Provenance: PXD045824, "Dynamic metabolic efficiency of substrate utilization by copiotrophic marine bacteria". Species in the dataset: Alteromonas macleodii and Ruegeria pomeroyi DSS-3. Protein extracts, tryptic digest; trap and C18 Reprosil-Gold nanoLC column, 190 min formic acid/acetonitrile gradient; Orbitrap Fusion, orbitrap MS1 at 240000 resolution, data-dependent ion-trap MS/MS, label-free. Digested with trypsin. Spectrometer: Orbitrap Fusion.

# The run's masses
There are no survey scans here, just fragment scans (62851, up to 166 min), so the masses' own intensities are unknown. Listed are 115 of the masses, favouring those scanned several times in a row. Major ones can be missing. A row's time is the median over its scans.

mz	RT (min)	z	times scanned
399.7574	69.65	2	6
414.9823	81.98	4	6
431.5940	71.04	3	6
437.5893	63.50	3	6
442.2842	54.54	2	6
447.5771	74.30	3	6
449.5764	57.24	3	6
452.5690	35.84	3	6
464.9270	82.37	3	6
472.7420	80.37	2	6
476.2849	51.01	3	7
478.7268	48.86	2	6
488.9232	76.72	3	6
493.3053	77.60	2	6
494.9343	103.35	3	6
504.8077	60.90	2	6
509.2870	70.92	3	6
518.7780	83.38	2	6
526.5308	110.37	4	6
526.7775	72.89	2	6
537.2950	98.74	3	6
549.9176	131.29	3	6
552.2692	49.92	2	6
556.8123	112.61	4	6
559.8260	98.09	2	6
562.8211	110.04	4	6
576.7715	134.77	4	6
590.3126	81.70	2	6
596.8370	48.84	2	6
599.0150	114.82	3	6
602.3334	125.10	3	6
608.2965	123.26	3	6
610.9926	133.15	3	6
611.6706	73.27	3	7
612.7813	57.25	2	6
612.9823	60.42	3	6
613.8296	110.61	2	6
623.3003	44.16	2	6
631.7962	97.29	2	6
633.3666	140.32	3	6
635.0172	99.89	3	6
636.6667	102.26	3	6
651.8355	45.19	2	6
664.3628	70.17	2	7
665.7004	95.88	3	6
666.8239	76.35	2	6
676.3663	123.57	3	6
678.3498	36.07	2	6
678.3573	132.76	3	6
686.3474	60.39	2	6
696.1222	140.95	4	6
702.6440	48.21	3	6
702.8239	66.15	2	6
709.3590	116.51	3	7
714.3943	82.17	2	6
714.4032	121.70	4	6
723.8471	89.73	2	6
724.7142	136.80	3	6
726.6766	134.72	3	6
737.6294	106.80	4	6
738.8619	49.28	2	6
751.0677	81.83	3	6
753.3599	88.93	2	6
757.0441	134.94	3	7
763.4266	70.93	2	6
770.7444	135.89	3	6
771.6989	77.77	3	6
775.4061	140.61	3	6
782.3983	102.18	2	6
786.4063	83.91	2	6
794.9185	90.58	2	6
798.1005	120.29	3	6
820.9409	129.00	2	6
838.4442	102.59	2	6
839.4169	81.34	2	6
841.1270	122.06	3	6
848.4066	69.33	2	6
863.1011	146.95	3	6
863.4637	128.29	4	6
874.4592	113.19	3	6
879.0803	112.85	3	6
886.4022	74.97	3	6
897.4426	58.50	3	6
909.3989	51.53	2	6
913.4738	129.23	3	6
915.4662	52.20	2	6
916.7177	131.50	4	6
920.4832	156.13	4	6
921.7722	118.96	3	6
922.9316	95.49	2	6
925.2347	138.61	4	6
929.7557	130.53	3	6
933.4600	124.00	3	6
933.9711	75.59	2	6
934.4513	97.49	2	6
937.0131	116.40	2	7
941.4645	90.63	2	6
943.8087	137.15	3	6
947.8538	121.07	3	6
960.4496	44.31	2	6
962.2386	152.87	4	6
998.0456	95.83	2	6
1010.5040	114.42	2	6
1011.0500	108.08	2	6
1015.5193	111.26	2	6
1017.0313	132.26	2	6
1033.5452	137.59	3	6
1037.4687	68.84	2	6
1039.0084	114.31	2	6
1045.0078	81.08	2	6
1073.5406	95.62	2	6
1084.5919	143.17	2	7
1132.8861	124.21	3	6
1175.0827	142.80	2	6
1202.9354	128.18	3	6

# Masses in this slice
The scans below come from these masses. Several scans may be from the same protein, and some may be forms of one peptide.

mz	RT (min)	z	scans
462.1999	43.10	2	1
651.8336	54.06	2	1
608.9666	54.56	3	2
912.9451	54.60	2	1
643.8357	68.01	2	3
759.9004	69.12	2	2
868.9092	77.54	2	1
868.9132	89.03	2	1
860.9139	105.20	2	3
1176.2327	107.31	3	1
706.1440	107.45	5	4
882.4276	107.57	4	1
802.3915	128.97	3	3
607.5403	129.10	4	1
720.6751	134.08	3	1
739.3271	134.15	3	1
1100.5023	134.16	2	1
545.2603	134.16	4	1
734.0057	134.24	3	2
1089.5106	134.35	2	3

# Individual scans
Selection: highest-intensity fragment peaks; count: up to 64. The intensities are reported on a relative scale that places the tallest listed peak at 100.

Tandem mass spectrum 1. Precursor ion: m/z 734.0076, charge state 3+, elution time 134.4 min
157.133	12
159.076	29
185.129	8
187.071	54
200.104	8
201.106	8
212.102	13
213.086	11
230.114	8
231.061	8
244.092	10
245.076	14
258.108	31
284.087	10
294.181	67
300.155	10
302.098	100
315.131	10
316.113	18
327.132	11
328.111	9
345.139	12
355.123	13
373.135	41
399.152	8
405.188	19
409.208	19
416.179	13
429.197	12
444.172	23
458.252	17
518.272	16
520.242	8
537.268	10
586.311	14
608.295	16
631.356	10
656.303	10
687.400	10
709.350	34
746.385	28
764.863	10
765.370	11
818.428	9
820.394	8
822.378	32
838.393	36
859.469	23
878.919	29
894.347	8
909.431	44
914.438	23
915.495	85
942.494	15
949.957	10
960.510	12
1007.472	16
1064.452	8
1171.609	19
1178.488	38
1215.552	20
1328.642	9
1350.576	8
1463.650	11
Sequences that fit:
1. ADDAAIDEALGNLAETAQDFK with a sodium ion in place of a proton (+21.982 Da); the site is not settled - 0.90
From: Trigger factor (tig, Q5LR43)
Fragment ions: 302.098 b3+ | 294.181 y2+ | 187.071 b2+ | 909.431 y8+ | 373.135 b4+ | 1178.488 b12+ | 838.393 y7+ | 709.350 y6+ | 822.378 y15++ | 258.108 internal DAA | 878.919 y16++ | 159.076 a2+ | 444.172 b5+ | 914.438 y17++ | 409.208 y3+ | 1007.472 y19++ | 416.179 a5+ | 355.123 b4-H2O+ | 157.133 internal AI-CO | 345.139 a4+ | 765.370 y14++ isotope | 284.087 b3-H2O+ | 949.957 y18++ | 300.155 internal AID | 315.131 internal AQD | 764.863 y14++ | 244.092 internal QD | 537.268 y4+ | 185.129 internal AI | 231.061 internal DD | 520.242 y4-NH3+ | 1064.452 b11+ | 200.104 internal AQ | 894.347 b9+

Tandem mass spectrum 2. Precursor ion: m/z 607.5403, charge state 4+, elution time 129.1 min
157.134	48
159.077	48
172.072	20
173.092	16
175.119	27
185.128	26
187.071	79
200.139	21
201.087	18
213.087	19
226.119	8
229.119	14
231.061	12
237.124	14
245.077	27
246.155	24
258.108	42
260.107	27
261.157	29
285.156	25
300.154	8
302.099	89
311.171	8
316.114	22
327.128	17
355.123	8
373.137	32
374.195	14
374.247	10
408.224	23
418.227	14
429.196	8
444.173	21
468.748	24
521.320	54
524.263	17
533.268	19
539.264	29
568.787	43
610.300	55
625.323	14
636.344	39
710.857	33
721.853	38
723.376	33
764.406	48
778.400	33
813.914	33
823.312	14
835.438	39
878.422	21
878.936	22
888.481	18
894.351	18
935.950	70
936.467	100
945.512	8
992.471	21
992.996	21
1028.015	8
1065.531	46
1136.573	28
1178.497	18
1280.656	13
Against scan 1, this peptide measures about 227.13 Da heavier. The peaks in common include scan 1's b2+, b3+, b4+, b5+, b9+ and b12+. Shifted by that mass: scan 1's y2+ to 521.320 (y4+ here), y3+ to 636.344 (y5+ here), y4+ to 764.406 (y6+ here), y7+ to 1065.531 (y9+ here), y8+ to 1136.573 (y10+ here).
Sequences that fit:
1. ADDAAIDEALGNLAETAQDFKAR plus a sodium ion in place of a proton (+21.982 Da), site not determined - 0.90
From: Trigger factor (tig, Q5LR43)
Fragment ions: 302.099 b3+ | 187.071 b2+ | 935.950 y17++ | 521.320 y4+ | 159.077 a2+ | 157.134 internal AI-CO | 764.406 y6+ | 1065.531 y9+ | 568.787 y10++ | 258.108 internal DAA | 835.438 y7+ | 636.344 y5+ | 710.857 y13++ | 373.137 b4+ | 1136.573 y10+ | 175.119 y1+ | 185.128 internal AI | 285.156 internal LGN | 468.748 y8++ | 246.155 y2+ | 200.139 internal KA | 992.471 y18++ | 444.173 b5+ | 878.422 y16++ | 172.072 internal GN | 533.268 y9++ | 201.087 internal AE | 894.351 b9+ | 1178.497 b12+ | 524.263 y9-H2O++ | 173.092 internal TA | 625.323 y11++ | 229.119 internal ID | 418.227 y7++ | 823.312 b8+ | 374.195 y6-NH3++ | 231.061 internal DD | 374.247 y3+ | 1028.015 y19++ | 355.123 b4-H2O+ | 300.154 internal AID

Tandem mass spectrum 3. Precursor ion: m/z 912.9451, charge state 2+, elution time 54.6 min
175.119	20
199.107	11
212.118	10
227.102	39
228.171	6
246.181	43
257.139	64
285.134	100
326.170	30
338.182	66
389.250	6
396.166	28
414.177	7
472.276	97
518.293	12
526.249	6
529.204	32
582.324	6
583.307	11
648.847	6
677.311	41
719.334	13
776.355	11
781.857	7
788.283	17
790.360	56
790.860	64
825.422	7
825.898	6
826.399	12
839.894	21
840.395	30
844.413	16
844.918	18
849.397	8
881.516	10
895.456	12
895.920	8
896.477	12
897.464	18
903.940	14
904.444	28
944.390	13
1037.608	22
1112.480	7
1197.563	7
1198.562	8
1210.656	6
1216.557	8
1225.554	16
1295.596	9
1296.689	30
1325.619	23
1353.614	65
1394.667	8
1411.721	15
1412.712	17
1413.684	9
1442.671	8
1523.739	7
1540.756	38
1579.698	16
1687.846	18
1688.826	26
Sequences that fit:
1. HFEDSGDRPALQPEVK - 0.99
From: Trigger factor (tig, Q5LR43)
Fragment ions: 285.134 b2+ | 472.276 y4+ | 1353.614 b12+ | 790.860 b14++ isotope | 257.139 a2+ | 790.360 b14++ | 246.181 y2+ | 677.311 b12++ | 227.102 internal PE | 1540.756 y14+ | 529.204 b4+ | 326.170 internal PEV | 1296.689 y12+ | 840.395 b15++ isotope | 396.166 b3-H2O+ | 904.444 parent-H2O++ isotope | 1325.619 a12+ | 1037.608 y9+ | 839.894 b15++ | 844.918 y15++ isotope | 1412.712 y13+ isotope | 788.283 b7+ | 844.413 y15++ | 1579.698 b14+ | 1225.554 b11+ | 1411.721 y13+ | 903.940 parent-H2O++ | 944.390 b8+ | 199.107 internal PE-CO | 583.307 y5-NH3+ | 881.516 y8+ | 1198.562 a11+ isotope | 1197.563 a11+ | 414.177 b3+ | 1112.480 b10+ | 1523.739 y14-NH3+ | 582.324 y5-H2O+ | 228.171 y2-H2O+ | 648.847 y12++

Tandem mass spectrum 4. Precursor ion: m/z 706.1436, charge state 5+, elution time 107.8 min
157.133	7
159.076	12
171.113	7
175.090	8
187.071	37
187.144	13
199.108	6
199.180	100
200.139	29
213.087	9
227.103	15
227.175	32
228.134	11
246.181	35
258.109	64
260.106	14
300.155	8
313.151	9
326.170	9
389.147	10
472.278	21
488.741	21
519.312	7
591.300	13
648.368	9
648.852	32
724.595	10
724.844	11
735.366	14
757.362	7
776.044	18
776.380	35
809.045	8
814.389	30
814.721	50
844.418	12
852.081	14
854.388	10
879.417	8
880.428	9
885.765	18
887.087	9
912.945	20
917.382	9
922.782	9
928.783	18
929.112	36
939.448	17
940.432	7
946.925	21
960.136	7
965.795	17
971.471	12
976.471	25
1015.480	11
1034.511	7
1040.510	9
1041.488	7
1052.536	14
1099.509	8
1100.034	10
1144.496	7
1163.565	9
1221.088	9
Relative to scan 3, the neutral mass is about 1701.81 Da heavier. Shared peaks include that scan's y2+, y4+, y12++ and y15++.
Sequences that fit:
1. LLGEAMQETIDGAMNKHFEDSGDRPALQPEVK - 0.90
From: Trigger factor (tig, Q5LR43)
Fragment ions: 199.180 a2+ | 258.109 internal GEA | 814.721 y22+++ isotope | 929.112 y25+++ isotope | 776.380 y21+++ isotope | 246.181 y2+ | 227.175 b2+ | 648.852 y12++ | 814.389 y22+++ | 976.471 b27+++ | 472.278 y4+ | 912.945 y16++ | 776.044 y21+++ | 928.783 y25+++ | 885.765 y24+++ | 260.106 internal GAM | 852.081 y23+++ | 844.418 y15++ | 971.471 y26+++ | 389.147 internal MQE | 326.170 internal PEV | 1163.565 y21++ | 1221.088 y22++ | 300.155 internal LGE | 519.312 y9++

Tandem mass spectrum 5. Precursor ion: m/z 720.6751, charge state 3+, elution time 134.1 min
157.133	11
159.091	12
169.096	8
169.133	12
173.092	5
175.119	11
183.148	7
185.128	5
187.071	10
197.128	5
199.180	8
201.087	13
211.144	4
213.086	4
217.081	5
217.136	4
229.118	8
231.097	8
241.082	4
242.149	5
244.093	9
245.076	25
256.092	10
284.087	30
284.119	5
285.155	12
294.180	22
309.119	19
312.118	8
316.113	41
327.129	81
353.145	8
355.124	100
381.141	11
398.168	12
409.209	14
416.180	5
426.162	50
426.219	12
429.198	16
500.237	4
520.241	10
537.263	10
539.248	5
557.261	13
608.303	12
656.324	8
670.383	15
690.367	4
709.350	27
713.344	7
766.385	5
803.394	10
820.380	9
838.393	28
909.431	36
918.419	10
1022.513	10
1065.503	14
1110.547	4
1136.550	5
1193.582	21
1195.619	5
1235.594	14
Compared with scan 1, this peptide measures about 40.00 Da lighter. Shared peaks include scan 1's b2+, y2+, y3+, y4+, y6+, y7+ and y8+.
Sequences that fit:
1. ADD[-18.0106]AAIDEALGNLAETAQDFK - 0.80
2. AD[-18.0106]DAAIDEALGNLAETAQDFK - 0.10
From: Trigger factor (tig, Q5LR43)
Fragment ions, assuming the first: 355.124 b4+ | 327.129 a4+ | 426.162 b5+ | 316.113 internal DEA | 909.431 y8+ | 284.087 b3+ | 838.393 y7+ | 709.350 y6+ | 245.076 internal DE | 294.180 y2+ | 1193.582 y11+ | 429.198 internal AIDE | 409.209 y3+ | 201.087 internal EA | 398.168 a5+ | 608.303 y5+ | 285.155 internal LGN | 157.133 internal AI-CO | 187.071 b2+ | 537.263 y4+ | 1022.513 y9+ | 520.241 y4-NH3+ | 256.092 a3+ | 820.380 y7-H2O+ | 244.093 internal QD | 229.118 internal ID | 231.097 internal ET | 173.092 internal TA | 217.081 internal DE-CO | 242.149 internal ALG | 1136.550 y10+ | 185.128 internal AI | 539.248 b6+ | 416.180 internal TAQD | 213.086 internal ET-H2O

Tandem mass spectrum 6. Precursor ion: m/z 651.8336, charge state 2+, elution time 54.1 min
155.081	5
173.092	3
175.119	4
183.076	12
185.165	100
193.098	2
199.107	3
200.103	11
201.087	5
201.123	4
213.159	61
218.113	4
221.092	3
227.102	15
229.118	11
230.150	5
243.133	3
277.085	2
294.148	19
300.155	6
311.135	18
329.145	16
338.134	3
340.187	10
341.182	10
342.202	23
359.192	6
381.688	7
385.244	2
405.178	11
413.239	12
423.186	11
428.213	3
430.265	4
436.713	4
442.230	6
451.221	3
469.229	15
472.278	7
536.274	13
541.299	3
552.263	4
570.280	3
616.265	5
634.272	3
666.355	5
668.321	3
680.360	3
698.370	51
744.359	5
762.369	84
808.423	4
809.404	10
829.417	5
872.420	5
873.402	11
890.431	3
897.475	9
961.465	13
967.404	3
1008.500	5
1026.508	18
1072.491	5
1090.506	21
Sequences that fit:
1. LVEAQPEIEM[+15.9949]K - 0.99
From: Trigger factor (tig, Q5LR43)
Fragment ions: 185.165 a2+ | 762.369 y6+ | 213.159 b2+ | 698.370 y6-CH4SO+ | 342.202 b3+ | 1090.506 y9+ | 294.148 y2+ | 1026.508 y9-CH4SO+ | 311.135 internal EAQ-H2O | 329.145 internal EAQ | 469.229 internal PEIE | 227.102 internal PE | 961.465 y8+ | 536.274 y4+ | 183.076 internal EA-H2O | 413.239 b4+ | 423.186 y3+ | 405.178 y3-H2O+ | 229.118 internal VE | 873.402 y7-NH3+ | 200.103 internal AQ | 340.187 internal PEI | 381.688 y6++ | 472.278 y4-CH4SO+ | 300.155 internal VEA | 359.192 y3-CH4SO+ | 230.150 y2-CH4SO+ | 616.265 internal PEIEM[+15.9949] | 201.087 internal EA | 744.359 y6-H2O+ | 1072.491 y9-H2O+ | 872.420 y7-H2O+ | 201.123 internal VE-CO | 436.713 y7-H2O++ | 243.133 internal EI | 428.213 internal VEAQ | 199.107 internal PE-CO | 890.431 y7+ | 173.092 internal EA-CO | 541.299 b5+ | 385.244 a4+ | 277.085 internal EM[+15.9949]

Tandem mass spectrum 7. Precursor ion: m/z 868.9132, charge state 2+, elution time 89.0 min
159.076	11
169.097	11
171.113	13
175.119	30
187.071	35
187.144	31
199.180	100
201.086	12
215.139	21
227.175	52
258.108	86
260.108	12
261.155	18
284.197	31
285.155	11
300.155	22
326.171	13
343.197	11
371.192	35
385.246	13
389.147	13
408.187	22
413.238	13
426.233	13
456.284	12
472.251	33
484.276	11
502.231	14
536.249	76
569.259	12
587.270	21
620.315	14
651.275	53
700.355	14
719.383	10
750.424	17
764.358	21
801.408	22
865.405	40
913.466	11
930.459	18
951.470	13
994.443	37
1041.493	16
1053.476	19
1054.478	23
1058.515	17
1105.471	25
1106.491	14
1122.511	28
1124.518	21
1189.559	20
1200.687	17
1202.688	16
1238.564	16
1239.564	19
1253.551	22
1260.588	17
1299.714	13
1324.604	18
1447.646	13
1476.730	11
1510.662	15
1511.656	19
Sequences that fit:
1. LLGEAMQETIDGAM[+15.9949]NK - 0.99
From: Trigger factor (tig, Q5LR43)
Fragment ions: 199.180 a2+ | 258.108 internal GEA | 536.249 y5+ | 651.275 y6+ | 227.175 b2+ | 865.405 y8+ | 994.443 y9+ | 371.192 internal LGEA | 472.251 y5-CH4SO+ | 284.197 b3+ | 1122.511 y10+ | 1105.471 y10-NH3+ | 408.187 y3+ | 1253.551 y11+ | 801.408 y8-CH4SO+ | 300.155 internal LGE | 764.358 y7+ | 1511.656 y14+ isotope | 1324.604 y12+ | 261.155 y2+ | 1260.588 y12-CH4SO+ | 1058.515 y10-CH4SO+ | 1510.662 y14+ | 389.147 internal MQE | 385.246 a4+ | 413.238 b4+ | 456.284 a5+ | 484.276 b5+

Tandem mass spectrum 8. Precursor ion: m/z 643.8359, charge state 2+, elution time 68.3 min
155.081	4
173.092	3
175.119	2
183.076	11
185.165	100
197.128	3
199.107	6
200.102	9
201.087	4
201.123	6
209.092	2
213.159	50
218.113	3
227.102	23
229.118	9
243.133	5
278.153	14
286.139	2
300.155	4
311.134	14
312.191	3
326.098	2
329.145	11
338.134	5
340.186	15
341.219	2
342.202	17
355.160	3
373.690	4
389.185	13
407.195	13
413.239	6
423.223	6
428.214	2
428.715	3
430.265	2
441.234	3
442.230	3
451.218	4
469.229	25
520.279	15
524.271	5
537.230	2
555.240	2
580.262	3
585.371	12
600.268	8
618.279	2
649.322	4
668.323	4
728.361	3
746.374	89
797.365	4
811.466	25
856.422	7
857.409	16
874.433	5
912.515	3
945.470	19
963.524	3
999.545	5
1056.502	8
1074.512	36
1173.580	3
Against scan 6, the neutral mass is about 16.00 Da lighter. Recurring here: scan 6's b2+, b3+ and b4+. Shifted by that mass, divided by the ion's charge: scan 6's y2+ to 278.153, y3+ to 407.195, y4+ to 520.279, y6+ to 746.374, y6++ to 373.690.
Sequences that fit:
1. LVEAQPEIEMK - 0.99
From: Trigger factor (tig, Q5LR43)
Fragment ions: 185.165 a2+ | 746.374 y6+ | 213.159 b2+ | 1074.512 y9+ | 469.229 internal PEIE | 227.102 internal PE | 945.470 y8+ | 342.202 b3+ | 857.409 y7-NH3+ | 520.279 y4+ | 340.186 internal PEI | 278.153 y2+ | 311.134 internal EAQ-H2O | 389.185 y3-H2O+ | 407.195 y3+ | 329.145 internal EAQ | 183.076 internal EA-H2O | 229.118 internal VE | 200.102 internal AQ | 1056.502 y9-H2O+ | 600.268 internal PEIEM | 856.422 y7-H2O+ | 201.123 internal VE-CO | 199.107 internal PE-CO | 413.239 b4+ | 524.271 b5-NH3+ | 243.133 internal EI | 874.433 y7+ | 300.155 internal VEA | 373.690 y6++ | 201.087 internal EA | 649.322 y5+ | 728.361 y6-H2O+ | 1173.580 y10+ | 355.160 internal QPE | 428.715 y7-H2O++ | 173.092 internal EA-CO | 209.092 internal PE-H2O | 428.214 internal VEAQ

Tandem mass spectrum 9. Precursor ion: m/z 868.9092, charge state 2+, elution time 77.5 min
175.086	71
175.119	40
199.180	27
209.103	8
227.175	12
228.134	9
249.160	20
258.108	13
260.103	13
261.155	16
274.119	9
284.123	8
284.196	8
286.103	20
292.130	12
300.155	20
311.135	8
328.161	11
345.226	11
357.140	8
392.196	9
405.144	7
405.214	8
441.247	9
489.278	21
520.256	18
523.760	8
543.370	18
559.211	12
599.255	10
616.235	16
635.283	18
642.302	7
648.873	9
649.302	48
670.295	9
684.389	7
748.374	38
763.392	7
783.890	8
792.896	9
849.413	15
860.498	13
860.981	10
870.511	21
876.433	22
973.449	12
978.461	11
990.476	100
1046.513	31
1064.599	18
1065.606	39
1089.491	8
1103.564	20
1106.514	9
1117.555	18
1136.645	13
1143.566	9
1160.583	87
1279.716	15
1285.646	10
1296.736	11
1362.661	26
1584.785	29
Same precursor as scan 7, but 11 min earlier. A modification may sit on another residue here, which would move the fragments between the two sites. The peaks in common include that scan's b2+, b3+ and y2+.
Sequences that fit:
1. LLGEAM[+15.9949]QETIDGAMNK - 0.99
From: Trigger factor (tig, Q5LR43)
Fragment ions: 748.374 y7+ | 199.180 a2+ | 520.256 y5+ | 635.283 y6+ | 261.155 y2+ | 849.413 y8+ | 227.175 b2+ | 978.461 y9+ | 392.196 y3+ | 1106.514 y10+ | 1089.491 y10-NH3+ | 284.196 b3+

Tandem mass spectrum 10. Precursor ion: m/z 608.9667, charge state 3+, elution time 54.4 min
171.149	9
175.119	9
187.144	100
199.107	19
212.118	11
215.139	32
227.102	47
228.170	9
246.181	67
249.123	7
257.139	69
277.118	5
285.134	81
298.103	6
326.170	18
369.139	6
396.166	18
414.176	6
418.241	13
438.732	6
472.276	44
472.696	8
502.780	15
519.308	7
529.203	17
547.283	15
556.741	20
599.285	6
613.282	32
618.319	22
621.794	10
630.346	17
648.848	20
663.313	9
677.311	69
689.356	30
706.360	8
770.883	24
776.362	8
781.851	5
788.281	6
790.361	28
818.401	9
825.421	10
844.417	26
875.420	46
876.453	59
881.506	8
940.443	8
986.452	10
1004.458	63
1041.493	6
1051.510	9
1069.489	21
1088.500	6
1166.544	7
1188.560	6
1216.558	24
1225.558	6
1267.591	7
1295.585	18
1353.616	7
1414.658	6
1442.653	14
The same neutral mass as scan 3, in a different charge state and at about the same time. Recurring here: scan 3's b12+, b12++, b14++, y2+, y4+, y8+, y12++ and y15++.
Sequences that fit:
1. HFEDSGDRPALQPEVK - 0.99
From: Trigger factor (tig, Q5LR43)
Fragment ions: 285.134 b2+ | 257.139 a2+ | 677.311 b12++ | 246.181 y2+ | 227.102 internal PE | 472.276 y4+ | 613.282 b11++ | 790.361 b14++ | 844.417 y15++ | 770.883 y14++ | 556.741 b10++ | 648.848 y12++ | 199.107 internal PE-CO | 396.166 b3-H2O+ | 326.170 internal PEV | 529.203 b4+ | 228.170 y2-H2O+ | 881.506 y8+ | 472.696 b8++ | 706.360 y13++ | 519.308 y9++ | 249.123 internal FE-CO | 1353.616 b12+ | 788.281 b7+ | 1225.558 b11+ | 414.176 b3+ | 781.851 b14-NH3++ | 277.118 internal FE
Another precursor seems to contribute: TLEGEAAETAAR, 2+, precursor 609.80. Ions: 175.119 y1+ | 215.139 b2+ | 418.241 y4+ | 547.283 y5+ | 618.319 y6+ | 689.356 y7+ | 818.401 y8+ | 875.420 y9+ | 1004.458 y10+

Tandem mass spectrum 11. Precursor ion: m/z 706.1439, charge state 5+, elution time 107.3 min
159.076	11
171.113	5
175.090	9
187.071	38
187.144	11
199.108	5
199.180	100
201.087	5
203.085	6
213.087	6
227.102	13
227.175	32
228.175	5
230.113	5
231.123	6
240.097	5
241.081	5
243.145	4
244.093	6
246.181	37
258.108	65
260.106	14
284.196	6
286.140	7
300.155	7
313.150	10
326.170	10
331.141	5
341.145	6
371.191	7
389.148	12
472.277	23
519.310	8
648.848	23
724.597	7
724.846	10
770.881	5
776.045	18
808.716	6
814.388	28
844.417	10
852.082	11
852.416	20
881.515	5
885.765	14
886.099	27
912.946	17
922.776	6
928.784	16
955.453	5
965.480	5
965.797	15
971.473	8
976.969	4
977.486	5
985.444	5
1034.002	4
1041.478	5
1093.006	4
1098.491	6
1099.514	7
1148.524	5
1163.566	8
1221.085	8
The same precursor as scan 4. Recurring here: scan 4's y21++, y21+++, y22++, y22+++, y23+++, y24+++, y25+++ and y26+++.
Sequences that fit:
1. LLGEAMQETIDGAMNKHFEDSGDRPALQPEVK - 0.99
From: Trigger factor (tig, Q5LR43)
Fragment ions: 199.180 a2+ | 258.108 internal QE | 187.071 internal GE | 246.181 y2+ | 227.175 b2+ | 814.388 y22+++ | 886.099 y24+++ isotope | 472.277 y4+ | 648.848 y12++ | 852.416 y23+++ isotope | 776.045 y21+++ | 912.946 y16++ | 928.784 y25+++ | 885.765 y24+++ | 260.106 internal MQ | 227.102 internal PE | 389.148 internal MQE | 852.082 y23+++ | 159.076 internal GE-CO | 844.417 y15++ | 326.170 internal PEV | 175.090 internal AM-CO | 1221.085 y22++ | 971.473 y26+++ | 1163.566 y21++ | 519.310 y9++ | 371.191 internal LGEA | 286.140 internal IDG | 300.155 internal LGE | 203.085 internal AM | 284.196 b3+ | 244.093 internal DGA | 955.453 b9-H2O+ | 199.108 internal PE-CO | 171.113 internal LG | 201.087 internal EA | 331.141 internal AMQ | 770.881 y14++ | 881.515 y8+ | 240.097 internal QE-H2O | 230.113 internal QE-CO | 243.145 internal NK

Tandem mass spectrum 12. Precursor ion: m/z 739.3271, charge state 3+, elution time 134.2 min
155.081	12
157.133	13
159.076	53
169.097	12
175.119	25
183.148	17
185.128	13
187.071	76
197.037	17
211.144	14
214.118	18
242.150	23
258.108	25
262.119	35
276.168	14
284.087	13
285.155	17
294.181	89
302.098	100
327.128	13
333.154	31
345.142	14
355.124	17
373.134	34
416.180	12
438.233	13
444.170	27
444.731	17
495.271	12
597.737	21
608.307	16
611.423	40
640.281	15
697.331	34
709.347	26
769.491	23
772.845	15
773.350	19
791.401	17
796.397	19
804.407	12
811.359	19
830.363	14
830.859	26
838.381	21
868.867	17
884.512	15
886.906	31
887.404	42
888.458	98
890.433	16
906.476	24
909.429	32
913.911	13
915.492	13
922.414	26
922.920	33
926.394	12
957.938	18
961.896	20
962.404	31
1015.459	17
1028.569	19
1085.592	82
Compared with scan 1, the neutral mass is about 15.96 Da heavier. Recurring here: that scan's b2+, b3+, b4+, b5+, y2+, y6+, y7+ and y8+. Moved by the same mass, divided by the ion's charge: that scan's y14++ to 772.845, y15++ to 830.363, y16++ to 886.906, y17++ to 922.414, y18++ to 957.938.
Sequences that fit:
1. ADDAAIDEALGNLAETAQDFK plus a calcium ion in place of two protons (+37.947 Da), site not determined - 0.90
From: Trigger factor (tig, Q5LR43)
Fragment ions: 302.098 b3+ | 294.181 y2+ | 187.071 b2+ | 159.076 a2+ | 887.404 y16++ isotope | 373.134 b4+ | 922.920 y17++ isotope | 909.429 y8+ | 886.906 y16++ | 444.170 b5+ | 922.414 y17++ | 709.347 y6+ | 830.859 y15++ isotope | 258.108 internal DAA | 242.150 internal ALG | 838.381 y7+ | 773.350 y14++ isotope | 957.938 y18++ | 285.155 internal LGN | 1015.459 y19++ | 355.124 b4-H2O+ | 608.307 y5+ | 772.845 y14++ | 830.363 y15++ | 276.168 y2-H2O+ | 345.142 a4+ | 913.911 y17-NH3++ | 284.087 b3-H2O+

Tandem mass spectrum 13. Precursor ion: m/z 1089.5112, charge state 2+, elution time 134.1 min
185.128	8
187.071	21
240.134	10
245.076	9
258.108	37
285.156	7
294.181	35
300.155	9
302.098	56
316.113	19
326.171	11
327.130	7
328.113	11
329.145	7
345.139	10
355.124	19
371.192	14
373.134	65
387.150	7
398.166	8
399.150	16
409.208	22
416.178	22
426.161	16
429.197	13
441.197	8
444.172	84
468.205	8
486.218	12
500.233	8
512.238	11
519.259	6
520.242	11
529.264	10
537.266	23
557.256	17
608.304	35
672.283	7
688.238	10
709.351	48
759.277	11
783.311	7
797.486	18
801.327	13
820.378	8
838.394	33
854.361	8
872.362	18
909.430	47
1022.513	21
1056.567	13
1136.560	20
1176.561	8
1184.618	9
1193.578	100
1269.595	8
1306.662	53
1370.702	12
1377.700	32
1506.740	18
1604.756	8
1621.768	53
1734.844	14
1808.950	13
Compared with scan 1, this peptide measures about 21.99 Da lighter. Shared peaks include scan 1's b4+, b5+, y2+, y3+, y4+, y6+, y7+ and y8+. Moved by the same mass: that scan's b9+ to 872.362.
Sequences that fit:
1. ADDAAIDEALGNLAETAQDFK - 0.99
From: Trigger factor (tig, Q5LR43)
Fragment ions: 1193.578 y11+ | 444.172 b5+ | 373.134 b4+ | 302.098 b3+ | 1621.768 y15+ | 1306.662 y12+ | 709.351 y6+ | 909.430 y8+ | 258.108 internal DAA | 294.181 y2+ | 608.304 y5+ | 838.394 y7+ | 1377.700 y13+ | 537.266 y4+ | 416.178 a5+ | 409.208 y3+ | 1022.513 y9+ | 187.071 b2+ | 1136.560 y10+ | 355.124 b4-H2O+ | 316.113 internal DEA | 872.362 b9+ | 1506.740 y14+ | 557.256 b6+ | 426.161 b5-H2O+ | 371.192 internal DAAI | 1734.844 y16+ | 801.327 b8+ | 429.197 internal AIDE | 520.242 y4-NH3+ | 529.264 a6+ | 345.139 a4+ | 300.155 internal AID | 245.076 internal DE | 1269.595 b13+ | 1604.756 y15-NH3+ | 185.128 internal AI | 1176.561 y11-NH3+ | 820.378 y7-H2O+ | 672.283 b7+ | 285.156 internal LGN | 783.311 b8-H2O+ | 519.259 y4-H2O+
Another precursor seems to contribute: VTGLPLDLWQGSDPVLLAER, 2+, precursor 1090.09. Ions: 797.486 y7+ | 1056.567 y10+ | 1184.618 y11+ | 1370.702 y12+ | 1808.950 y16+

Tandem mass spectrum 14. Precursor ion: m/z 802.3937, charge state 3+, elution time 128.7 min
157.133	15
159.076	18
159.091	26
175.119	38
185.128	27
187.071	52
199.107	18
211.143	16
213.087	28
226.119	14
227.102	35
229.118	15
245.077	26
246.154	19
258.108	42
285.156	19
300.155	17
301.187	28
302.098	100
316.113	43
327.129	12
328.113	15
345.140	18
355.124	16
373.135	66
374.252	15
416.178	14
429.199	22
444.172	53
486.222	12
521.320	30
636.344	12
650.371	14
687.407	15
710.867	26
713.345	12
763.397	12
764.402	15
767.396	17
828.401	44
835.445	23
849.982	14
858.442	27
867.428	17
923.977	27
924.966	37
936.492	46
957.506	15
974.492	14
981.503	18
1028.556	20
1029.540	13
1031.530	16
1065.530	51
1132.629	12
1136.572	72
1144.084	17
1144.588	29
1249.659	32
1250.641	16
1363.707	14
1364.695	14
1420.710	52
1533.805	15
Relative to scan 2, this peptide measures about 21.97 Da lighter. Recurring here: that scan's y3+, y4+, y5+, y6+, y7+, y9+, y10+ and y13++. Shifted by that mass, divided by the ion's charge: that scan's y16++ to 867.428, y17++ to 924.966, y18++ to 981.503.
Sequences that fit:
1. ADDAAIDEALGNLAETAQDFKAR - 0.99
From: Trigger factor (tig, Q5LR43)
Fragment ions: 302.098 b3+ | 1136.572 y10+ | 373.135 b4+ | 444.172 b5+ | 187.071 b2+ | 1420.710 y13+ | 1065.530 y9+ | 936.492 y8+ | 316.113 internal DEA | 258.108 internal DAA | 175.119 y1+ | 924.966 y17++ | 1249.659 y11+ | 521.320 y4+ | 185.128 internal AI | 858.442 y16-H2O++ | 245.077 internal DE | 710.867 y13++ | 835.445 y7+ | 429.199 internal AIDE | 285.156 internal LGN | 246.154 y2+ | 159.076 a2+ | 981.503 y18++ | 345.140 a4+ | 867.428 y16++ | 767.396 y14++ | 300.155 internal AID | 355.124 b4-H2O+ | 374.252 y3+ | 229.118 internal ID | 1533.805 y14+ | 157.133 internal AI-CO | 764.402 y6+ | 416.178 a5+ | 1363.707 y12+ | 636.344 y5+

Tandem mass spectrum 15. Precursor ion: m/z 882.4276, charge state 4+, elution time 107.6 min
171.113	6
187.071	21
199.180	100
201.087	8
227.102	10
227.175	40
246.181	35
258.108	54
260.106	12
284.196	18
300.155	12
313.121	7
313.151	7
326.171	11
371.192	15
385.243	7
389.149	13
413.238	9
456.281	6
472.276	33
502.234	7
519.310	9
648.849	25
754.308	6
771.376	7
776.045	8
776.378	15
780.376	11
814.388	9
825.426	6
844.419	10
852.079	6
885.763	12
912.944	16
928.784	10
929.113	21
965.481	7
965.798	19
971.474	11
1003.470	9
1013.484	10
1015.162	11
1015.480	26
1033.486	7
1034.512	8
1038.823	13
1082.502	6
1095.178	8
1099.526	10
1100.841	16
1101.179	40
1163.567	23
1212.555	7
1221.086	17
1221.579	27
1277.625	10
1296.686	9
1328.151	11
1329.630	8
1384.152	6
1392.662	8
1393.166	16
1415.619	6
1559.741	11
Same neutral mass as scan 4, at another charge and at about the same time. The peaks in common include that scan's y21++, y21+++, y22++, y22+++, y23+++, y24+++, y25+++ and y26+++.
Sequences that fit:
1. LLGEAMQETIDGAMNKHFEDSGDRPALQPEVK - 0.99
From: Trigger factor (tig, Q5LR43)
Fragment ions: 199.180 a2+ | 258.108 internal QE | 227.175 b2+ | 1101.179 y30+++ isotope | 246.181 y2+ | 472.276 y4+ | 1221.579 y22++ isotope | 648.849 y12++ | 1163.567 y21++ | 929.113 y25+++ isotope | 187.071 internal GE | 284.196 b3+ | 1221.086 y22++ | 1393.166 y25++ isotope | 912.944 y16++ | 1100.841 y30+++ | 371.192 internal LGEA | 776.378 y21+++ isotope | 1038.823 y28+++ | 389.149 internal MQE | 260.106 internal MQ | 300.155 internal LGE | 885.763 y24+++ | 971.474 y26+++ | 1328.151 y24++ | 326.171 internal PEV | 928.784 y25+++ | 844.419 y15++ | 1099.526 y19++ | 227.102 internal PE | 1277.625 y23++ | 1296.686 y12+ | 519.310 y9++ | 413.238 b4+ | 814.388 y22+++ | 1392.662 y25++ | 776.045 y21+++ | 1329.630 b13+ | 201.087 internal EA | 385.243 a4+ | 1212.555 y22-NH3++ | 171.113 internal LG | 852.079 y23+++ | 1384.152 y25-NH3++

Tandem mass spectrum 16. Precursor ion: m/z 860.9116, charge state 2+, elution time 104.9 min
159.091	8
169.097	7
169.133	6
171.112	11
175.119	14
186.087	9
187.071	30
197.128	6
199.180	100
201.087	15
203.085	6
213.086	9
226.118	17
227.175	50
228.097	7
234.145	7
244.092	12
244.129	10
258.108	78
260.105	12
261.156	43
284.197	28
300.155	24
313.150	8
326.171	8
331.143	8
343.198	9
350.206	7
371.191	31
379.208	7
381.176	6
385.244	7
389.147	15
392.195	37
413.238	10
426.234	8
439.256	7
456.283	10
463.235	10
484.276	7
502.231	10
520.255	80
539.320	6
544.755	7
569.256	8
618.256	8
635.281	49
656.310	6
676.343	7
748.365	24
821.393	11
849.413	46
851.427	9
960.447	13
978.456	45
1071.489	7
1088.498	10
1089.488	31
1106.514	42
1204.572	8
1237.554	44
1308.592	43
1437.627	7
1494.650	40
Against scan 9, the neutral mass is about 16.00 Da lighter. Recurring here: scan 9's y2+, y3+, y5+, y6+, y7+, y8+, y9+ and y10+.
Sequences that fit:
1. LLGEAMQETIDGAMNK - 0.99
From: Trigger factor (tig, Q5LR43)
Fragment ions: 199.180 a2+ | 520.255 y5+ | 258.108 internal QE | 227.175 b2+ | 635.281 y6+ | 849.413 y8+ | 978.456 y9+ | 1237.554 y11+ | 261.156 y2+ | 1308.592 y12+ | 1106.514 y10+ | 1494.650 y14+ | 392.195 y3+ | 1089.488 y10-NH3+ | 371.191 internal LGEA | 187.071 internal GE | 284.197 b3+ | 748.365 y7+ | 300.155 internal LGE | 389.147 internal MQE | 201.087 internal EA | 960.447 y9-H2O+ | 244.092 internal DGA | 260.105 internal MQ | 171.112 internal LG | 244.129 y2-NH3+ | 456.283 a5+ | 463.235 y4+ | 1088.498 y10-H2O+ | 413.238 b4+ | 331.143 internal AMQ | 618.256 y6-NH3+ | 544.755 y10-H2O++ | 385.244 a4+ | 1437.627 y13+ | 484.276 b5+ | 203.085 internal AM

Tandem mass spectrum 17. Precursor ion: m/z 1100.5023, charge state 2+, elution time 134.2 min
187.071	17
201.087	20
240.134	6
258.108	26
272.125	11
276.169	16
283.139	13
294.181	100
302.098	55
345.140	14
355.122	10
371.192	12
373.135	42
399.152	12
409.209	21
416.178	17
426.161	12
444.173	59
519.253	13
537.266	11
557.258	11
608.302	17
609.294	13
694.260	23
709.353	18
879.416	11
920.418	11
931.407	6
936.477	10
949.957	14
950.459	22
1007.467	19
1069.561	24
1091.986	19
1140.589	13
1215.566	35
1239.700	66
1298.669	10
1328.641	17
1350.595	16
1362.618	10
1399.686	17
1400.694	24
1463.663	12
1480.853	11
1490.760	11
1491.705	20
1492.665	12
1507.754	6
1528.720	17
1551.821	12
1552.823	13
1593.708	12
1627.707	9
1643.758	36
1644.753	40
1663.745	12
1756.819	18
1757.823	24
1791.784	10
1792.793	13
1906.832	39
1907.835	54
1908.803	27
Same neutral mass and time as scan 1, whose b4+, b5+, y2+, y3+, y4+, y6+, y18++ and y19++ are here too. So it is probably the same peptide, though this scan can't settle it alone.
Sequences that fit: none found

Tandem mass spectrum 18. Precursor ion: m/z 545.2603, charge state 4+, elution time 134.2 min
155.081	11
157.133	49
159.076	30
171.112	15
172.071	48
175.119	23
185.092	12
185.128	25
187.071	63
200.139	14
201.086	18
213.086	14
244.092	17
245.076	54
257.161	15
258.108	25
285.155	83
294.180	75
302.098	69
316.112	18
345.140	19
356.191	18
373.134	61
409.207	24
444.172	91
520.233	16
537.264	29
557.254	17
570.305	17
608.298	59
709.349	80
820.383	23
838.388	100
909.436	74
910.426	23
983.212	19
Same neutral mass as scan 13, in a different charge state and at about the same time. The peaks in common include scan 13's b6+, y2+, y3+, y4+, y5+, y6+, y7+ and y8+.
Sequences that fit:
1. ADDAAIDEALGNLAETAQDFK - 0.99
From: Trigger factor (tig, Q5LR43)
Fragment ions: 838.388 y7+ | 444.172 b5+ | 285.155 internal LGN | 709.349 y6+ | 294.180 y2+ | 909.436 y8+ | 302.098 b3+ | 187.071 b2+ | 373.134 b4+ | 608.298 y5+ | 245.076 internal DE | 157.133 internal AI-CO | 172.071 internal GN | 159.076 a2+ | 537.264 y4+ | 185.128 internal AI | 258.108 internal DAA | 409.207 y3+ | 820.383 y7-H2O+ | 345.140 a4+ | 201.086 internal EA | 356.191 internal ALGN | 316.112 internal DEA | 244.092 internal QD | 557.254 b6+ | 171.112 internal LG

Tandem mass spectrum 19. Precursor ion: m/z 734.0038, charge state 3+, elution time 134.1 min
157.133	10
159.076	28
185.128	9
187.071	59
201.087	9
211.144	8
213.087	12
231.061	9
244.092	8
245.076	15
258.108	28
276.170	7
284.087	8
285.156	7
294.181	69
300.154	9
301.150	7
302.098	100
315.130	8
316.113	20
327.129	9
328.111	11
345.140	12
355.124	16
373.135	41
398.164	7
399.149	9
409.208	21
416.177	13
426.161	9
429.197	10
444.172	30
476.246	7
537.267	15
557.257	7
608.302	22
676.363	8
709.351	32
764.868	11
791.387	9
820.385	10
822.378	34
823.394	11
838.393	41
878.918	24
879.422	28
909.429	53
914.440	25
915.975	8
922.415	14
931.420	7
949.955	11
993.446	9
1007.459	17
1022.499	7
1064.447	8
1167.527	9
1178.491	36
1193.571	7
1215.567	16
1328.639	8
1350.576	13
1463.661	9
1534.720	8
Sequences that fit: unknown

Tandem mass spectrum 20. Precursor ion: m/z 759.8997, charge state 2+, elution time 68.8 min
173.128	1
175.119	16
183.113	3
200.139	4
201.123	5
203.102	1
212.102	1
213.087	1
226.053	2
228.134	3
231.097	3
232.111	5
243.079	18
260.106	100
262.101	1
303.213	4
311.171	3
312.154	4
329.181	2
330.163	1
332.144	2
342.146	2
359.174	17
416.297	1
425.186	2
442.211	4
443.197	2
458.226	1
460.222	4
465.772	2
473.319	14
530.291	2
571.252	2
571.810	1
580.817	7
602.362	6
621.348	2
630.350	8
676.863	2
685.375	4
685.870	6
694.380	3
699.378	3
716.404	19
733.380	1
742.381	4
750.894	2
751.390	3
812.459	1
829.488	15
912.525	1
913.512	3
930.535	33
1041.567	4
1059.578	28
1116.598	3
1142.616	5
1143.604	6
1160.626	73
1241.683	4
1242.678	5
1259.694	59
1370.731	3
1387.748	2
Sequences that fit:
1. MQVTETLNEGLKR - 0.99
From: Trigger factor (tig, Q5LR43)
Fragment ions: 260.106 b2+ | 1160.626 y10+ | 1259.694 y11+ | 930.535 y8+ | 1059.578 y9+ | 716.404 y6+ | 243.079 b2-NH3+ | 359.174 b3+ | 175.119 y1+ | 829.488 y7+ | 473.319 y4+ | 630.350 y11++ | 580.817 y10++ | 602.362 y5+ | 1143.604 y10-NH3+ | 685.870 y12-NH3++ | 1242.678 y11-NH3+ | 201.123 internal VT | 232.111 a2+ | 1142.616 y10-H2O+ | 685.375 y12-H2O++ | 1241.683 y11-H2O+ | 442.211 b4-H2O+ | 460.222 b4+ | 312.154 internal VTE-H2O | 303.213 y2+ | 200.139 internal QV-CO | 1041.567 y9-H2O+ | 183.113 internal VT-H2O | 228.134 internal QV | 231.097 internal TE | 913.512 y8-NH3+ | 694.380 y12++ | 699.378 y6-NH3+ | 1370.731 y12-NH3+ | 311.171 internal QVT-H2O | 751.390 parent-NH3++ | 342.146 b3-NH3+ | 750.894 parent-H2O++ | 329.181 internal QVT | 443.197 b4-NH3+ | 1387.748 y12+ | 465.772 y8++ | 530.291 y9++ | 621.348 y11-H2O++ | 332.144 internal TET | 571.252 b5-H2O+ | 173.128 internal VT-CO | 203.102 internal TE-CO | 912.525 y8-H2O+ | 571.810 y10-H2O++ | 213.087 internal TE-H2O | 812.459 y7-NH3+ | 458.226 internal QVTE | 416.297 y3+ | 330.163 internal VTE

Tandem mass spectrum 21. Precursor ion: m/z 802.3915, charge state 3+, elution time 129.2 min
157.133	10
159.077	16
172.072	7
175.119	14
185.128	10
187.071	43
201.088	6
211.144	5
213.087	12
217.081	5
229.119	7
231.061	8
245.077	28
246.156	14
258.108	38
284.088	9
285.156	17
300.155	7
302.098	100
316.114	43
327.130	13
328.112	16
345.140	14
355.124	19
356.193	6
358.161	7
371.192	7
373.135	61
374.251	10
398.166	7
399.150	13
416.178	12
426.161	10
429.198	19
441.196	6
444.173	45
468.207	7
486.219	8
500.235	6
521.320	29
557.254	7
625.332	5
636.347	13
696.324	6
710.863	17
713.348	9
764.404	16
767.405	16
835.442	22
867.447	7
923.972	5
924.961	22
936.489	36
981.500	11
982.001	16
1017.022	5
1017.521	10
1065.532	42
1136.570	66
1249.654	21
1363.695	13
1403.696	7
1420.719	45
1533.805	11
Same precursor as scan 14. Shared peaks include scan 14's y12+, y13+, y13++, y14+, y14++, y16++, y17++ and y18++.
Sequences that fit:
1. ADDAAIDEALGNLAETAQDFKAR - 0.99
From: Trigger factor (tig, Q5LR43)
Fragment ions: 302.098 b3+ | 1136.570 y10+ | 373.135 b4+ | 1420.719 y13+ | 444.173 b5+ | 316.114 internal DEA | 187.071 b2+ | 1065.532 y9+ | 258.108 internal DAA | 936.489 y8+ | 521.320 y4+ | 245.077 internal DE | 835.442 y7+ | 924.961 y17++ | 1249.654 y11+ | 355.124 b4-H2O+ | 429.198 internal AIDE | 710.863 y13++ | 285.156 internal LGN | 764.404 y6+ | 982.001 y18++ isotope | 159.077 a2+ | 767.405 y14++ | 246.156 y2+ | 175.119 y1+ | 345.140 a4+ | 636.347 y5+ | 1363.695 y12+ | 416.178 a5+ | 1533.805 y14+ | 981.500 y18++ | 1017.521 y19++ isotope | 157.133 internal AI-CO | 185.128 internal AI | 374.251 y3+ | 426.161 b5-H2O+ | 284.088 b3-H2O+ | 231.061 internal DD | 371.192 internal DAAI | 557.254 b6+ | 229.119 internal ID | 300.155 internal AID | 172.072 internal GN | 1403.696 y13-NH3+ | 867.447 y16++ | 358.161 internal IDE | 356.193 internal ALGN | 201.088 internal EA | 625.332 y11++ | 1017.022 y19++ | 217.081 internal DE-CO

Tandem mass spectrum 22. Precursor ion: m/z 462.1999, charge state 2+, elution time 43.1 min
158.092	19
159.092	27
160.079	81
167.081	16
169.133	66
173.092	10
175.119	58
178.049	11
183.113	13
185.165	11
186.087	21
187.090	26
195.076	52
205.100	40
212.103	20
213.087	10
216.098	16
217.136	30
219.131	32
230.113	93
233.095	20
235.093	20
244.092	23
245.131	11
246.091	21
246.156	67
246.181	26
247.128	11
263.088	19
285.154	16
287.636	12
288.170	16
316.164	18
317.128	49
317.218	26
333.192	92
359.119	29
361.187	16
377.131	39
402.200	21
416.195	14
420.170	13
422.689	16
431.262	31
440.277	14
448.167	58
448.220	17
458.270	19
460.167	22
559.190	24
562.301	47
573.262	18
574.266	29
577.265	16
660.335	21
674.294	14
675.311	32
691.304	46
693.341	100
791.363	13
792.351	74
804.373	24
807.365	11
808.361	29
Sequences that fit:
1. MTNEDWK - 0.99
From: Trigger factor (tig, Q5LR43)
Fragment ions: 333.192 y2+ | 792.351 y6+ | 691.304 y5+ | 205.100 a2+ | 159.092 imm W | 233.095 b2+ | 316.164 y2-NH3+ | 448.220 y3+ | 577.265 y4+

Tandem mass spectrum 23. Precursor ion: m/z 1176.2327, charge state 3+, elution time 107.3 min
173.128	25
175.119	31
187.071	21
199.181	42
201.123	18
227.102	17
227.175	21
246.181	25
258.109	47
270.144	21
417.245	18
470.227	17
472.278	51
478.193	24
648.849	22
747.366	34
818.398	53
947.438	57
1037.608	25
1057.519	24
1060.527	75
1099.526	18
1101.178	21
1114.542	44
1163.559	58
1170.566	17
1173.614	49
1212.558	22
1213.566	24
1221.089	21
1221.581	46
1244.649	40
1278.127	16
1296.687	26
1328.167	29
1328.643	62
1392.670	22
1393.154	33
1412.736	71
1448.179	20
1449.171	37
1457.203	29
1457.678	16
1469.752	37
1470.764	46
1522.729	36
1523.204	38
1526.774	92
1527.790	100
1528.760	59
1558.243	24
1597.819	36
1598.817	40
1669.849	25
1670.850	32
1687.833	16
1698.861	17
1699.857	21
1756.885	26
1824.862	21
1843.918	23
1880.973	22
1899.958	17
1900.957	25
The same neutral mass as scan 15, at another charge and at about the same time. Shared peaks include scan 15's y4+, y12+, y12++, y19++, y21++, y22++, y24++ and y25++.
Sequences that fit:
1. LLGEAMQETIDGAMNKHFEDSGDRPALQPEVK - 0.90
From: Trigger factor (tig, Q5LR43)
Fragment ions: 1163.559 y21++ | 472.278 y4+ | 258.109 internal GEA | 1221.581 y22++ isotope | 199.181 a2+ | 1522.729 y14-H2O+ | 1328.167 y24++ | 1296.687 y12+ | 1037.608 y9+ | 246.181 y2+ | 1392.670 y25++ | 648.849 y12++ | 1212.558 y22-NH3++ | 227.175 b2+ | 1824.862 y16+ | 1221.089 y22++ | 1448.179 y26-NH3++ | 1099.526 y19++ | 1170.566 parent-NH3+++ | 1687.833 y15+

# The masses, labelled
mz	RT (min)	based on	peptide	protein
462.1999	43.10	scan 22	MTNEDWK	tig
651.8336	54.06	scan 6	LVEAQPEIEM[+15.9949]K	tig
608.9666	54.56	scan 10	HFEDSGDRPALQPEVK	tig
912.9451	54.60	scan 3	HFEDSGDRPALQPEVK	tig
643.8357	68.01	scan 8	LVEAQPEIEMK	tig
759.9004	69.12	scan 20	MQVTETLNEGLKR	tig
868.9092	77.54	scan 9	LLGEAM[+15.9949]QETIDGAMNK	tig
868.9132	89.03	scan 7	LLGEAMQETIDGAM[+15.9949]NK	tig
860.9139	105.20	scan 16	LLGEAMQETIDGAMNK	tig
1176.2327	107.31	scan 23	LLGEAMQETIDGAMNKHFEDSGDRPALQPEVK	tig
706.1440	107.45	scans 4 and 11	LLGEAMQETIDGAMNKHFEDSGDRPALQPEVK	tig
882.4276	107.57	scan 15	LLGEAMQETIDGAMNKHFEDSGDRPALQPEVK	tig
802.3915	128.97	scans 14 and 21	ADDAAIDEALGNLAETAQDFKAR	tig
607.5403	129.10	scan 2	ADDAAIDEALGNLAETAQDFKAR and a sodium ion in place of a proton (+21.982 Da), position not fixed by the fragments	tig
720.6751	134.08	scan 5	ADD[-18.0106]AAIDEALGNLAETAQDFK (site uncertain)	tig
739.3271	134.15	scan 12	ADDAAIDEALGNLAETAQDFK with a calcium ion in place of two protons (+37.947 Da); the site is not settled	tig
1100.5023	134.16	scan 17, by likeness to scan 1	ADDAAIDEALGNLAETAQDFK with a sodium ion in place of a proton (+21.982 Da); the site is not settled	tig
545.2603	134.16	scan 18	ADDAAIDEALGNLAETAQDFK	tig
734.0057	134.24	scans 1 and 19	ADDAAIDEALGNLAETAQDFK with a sodium ion in place of a proton (+21.982 Da) (unlocalised)	tig
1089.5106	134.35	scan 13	ADDAAIDEALGNLAETAQDFK	tig

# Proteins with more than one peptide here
- Scans 1, 2, 3, 4, 5, 6, 7, 8, 9, 10, 11, 12, 13, 14, 15, 16, 18, 20, 21, 22 and 23: 8 peptides of Trigger factor (tig, Q5LR43). These scans cover residues 1-13, 32-42, 62-100 and 134-156 of its 443 residues.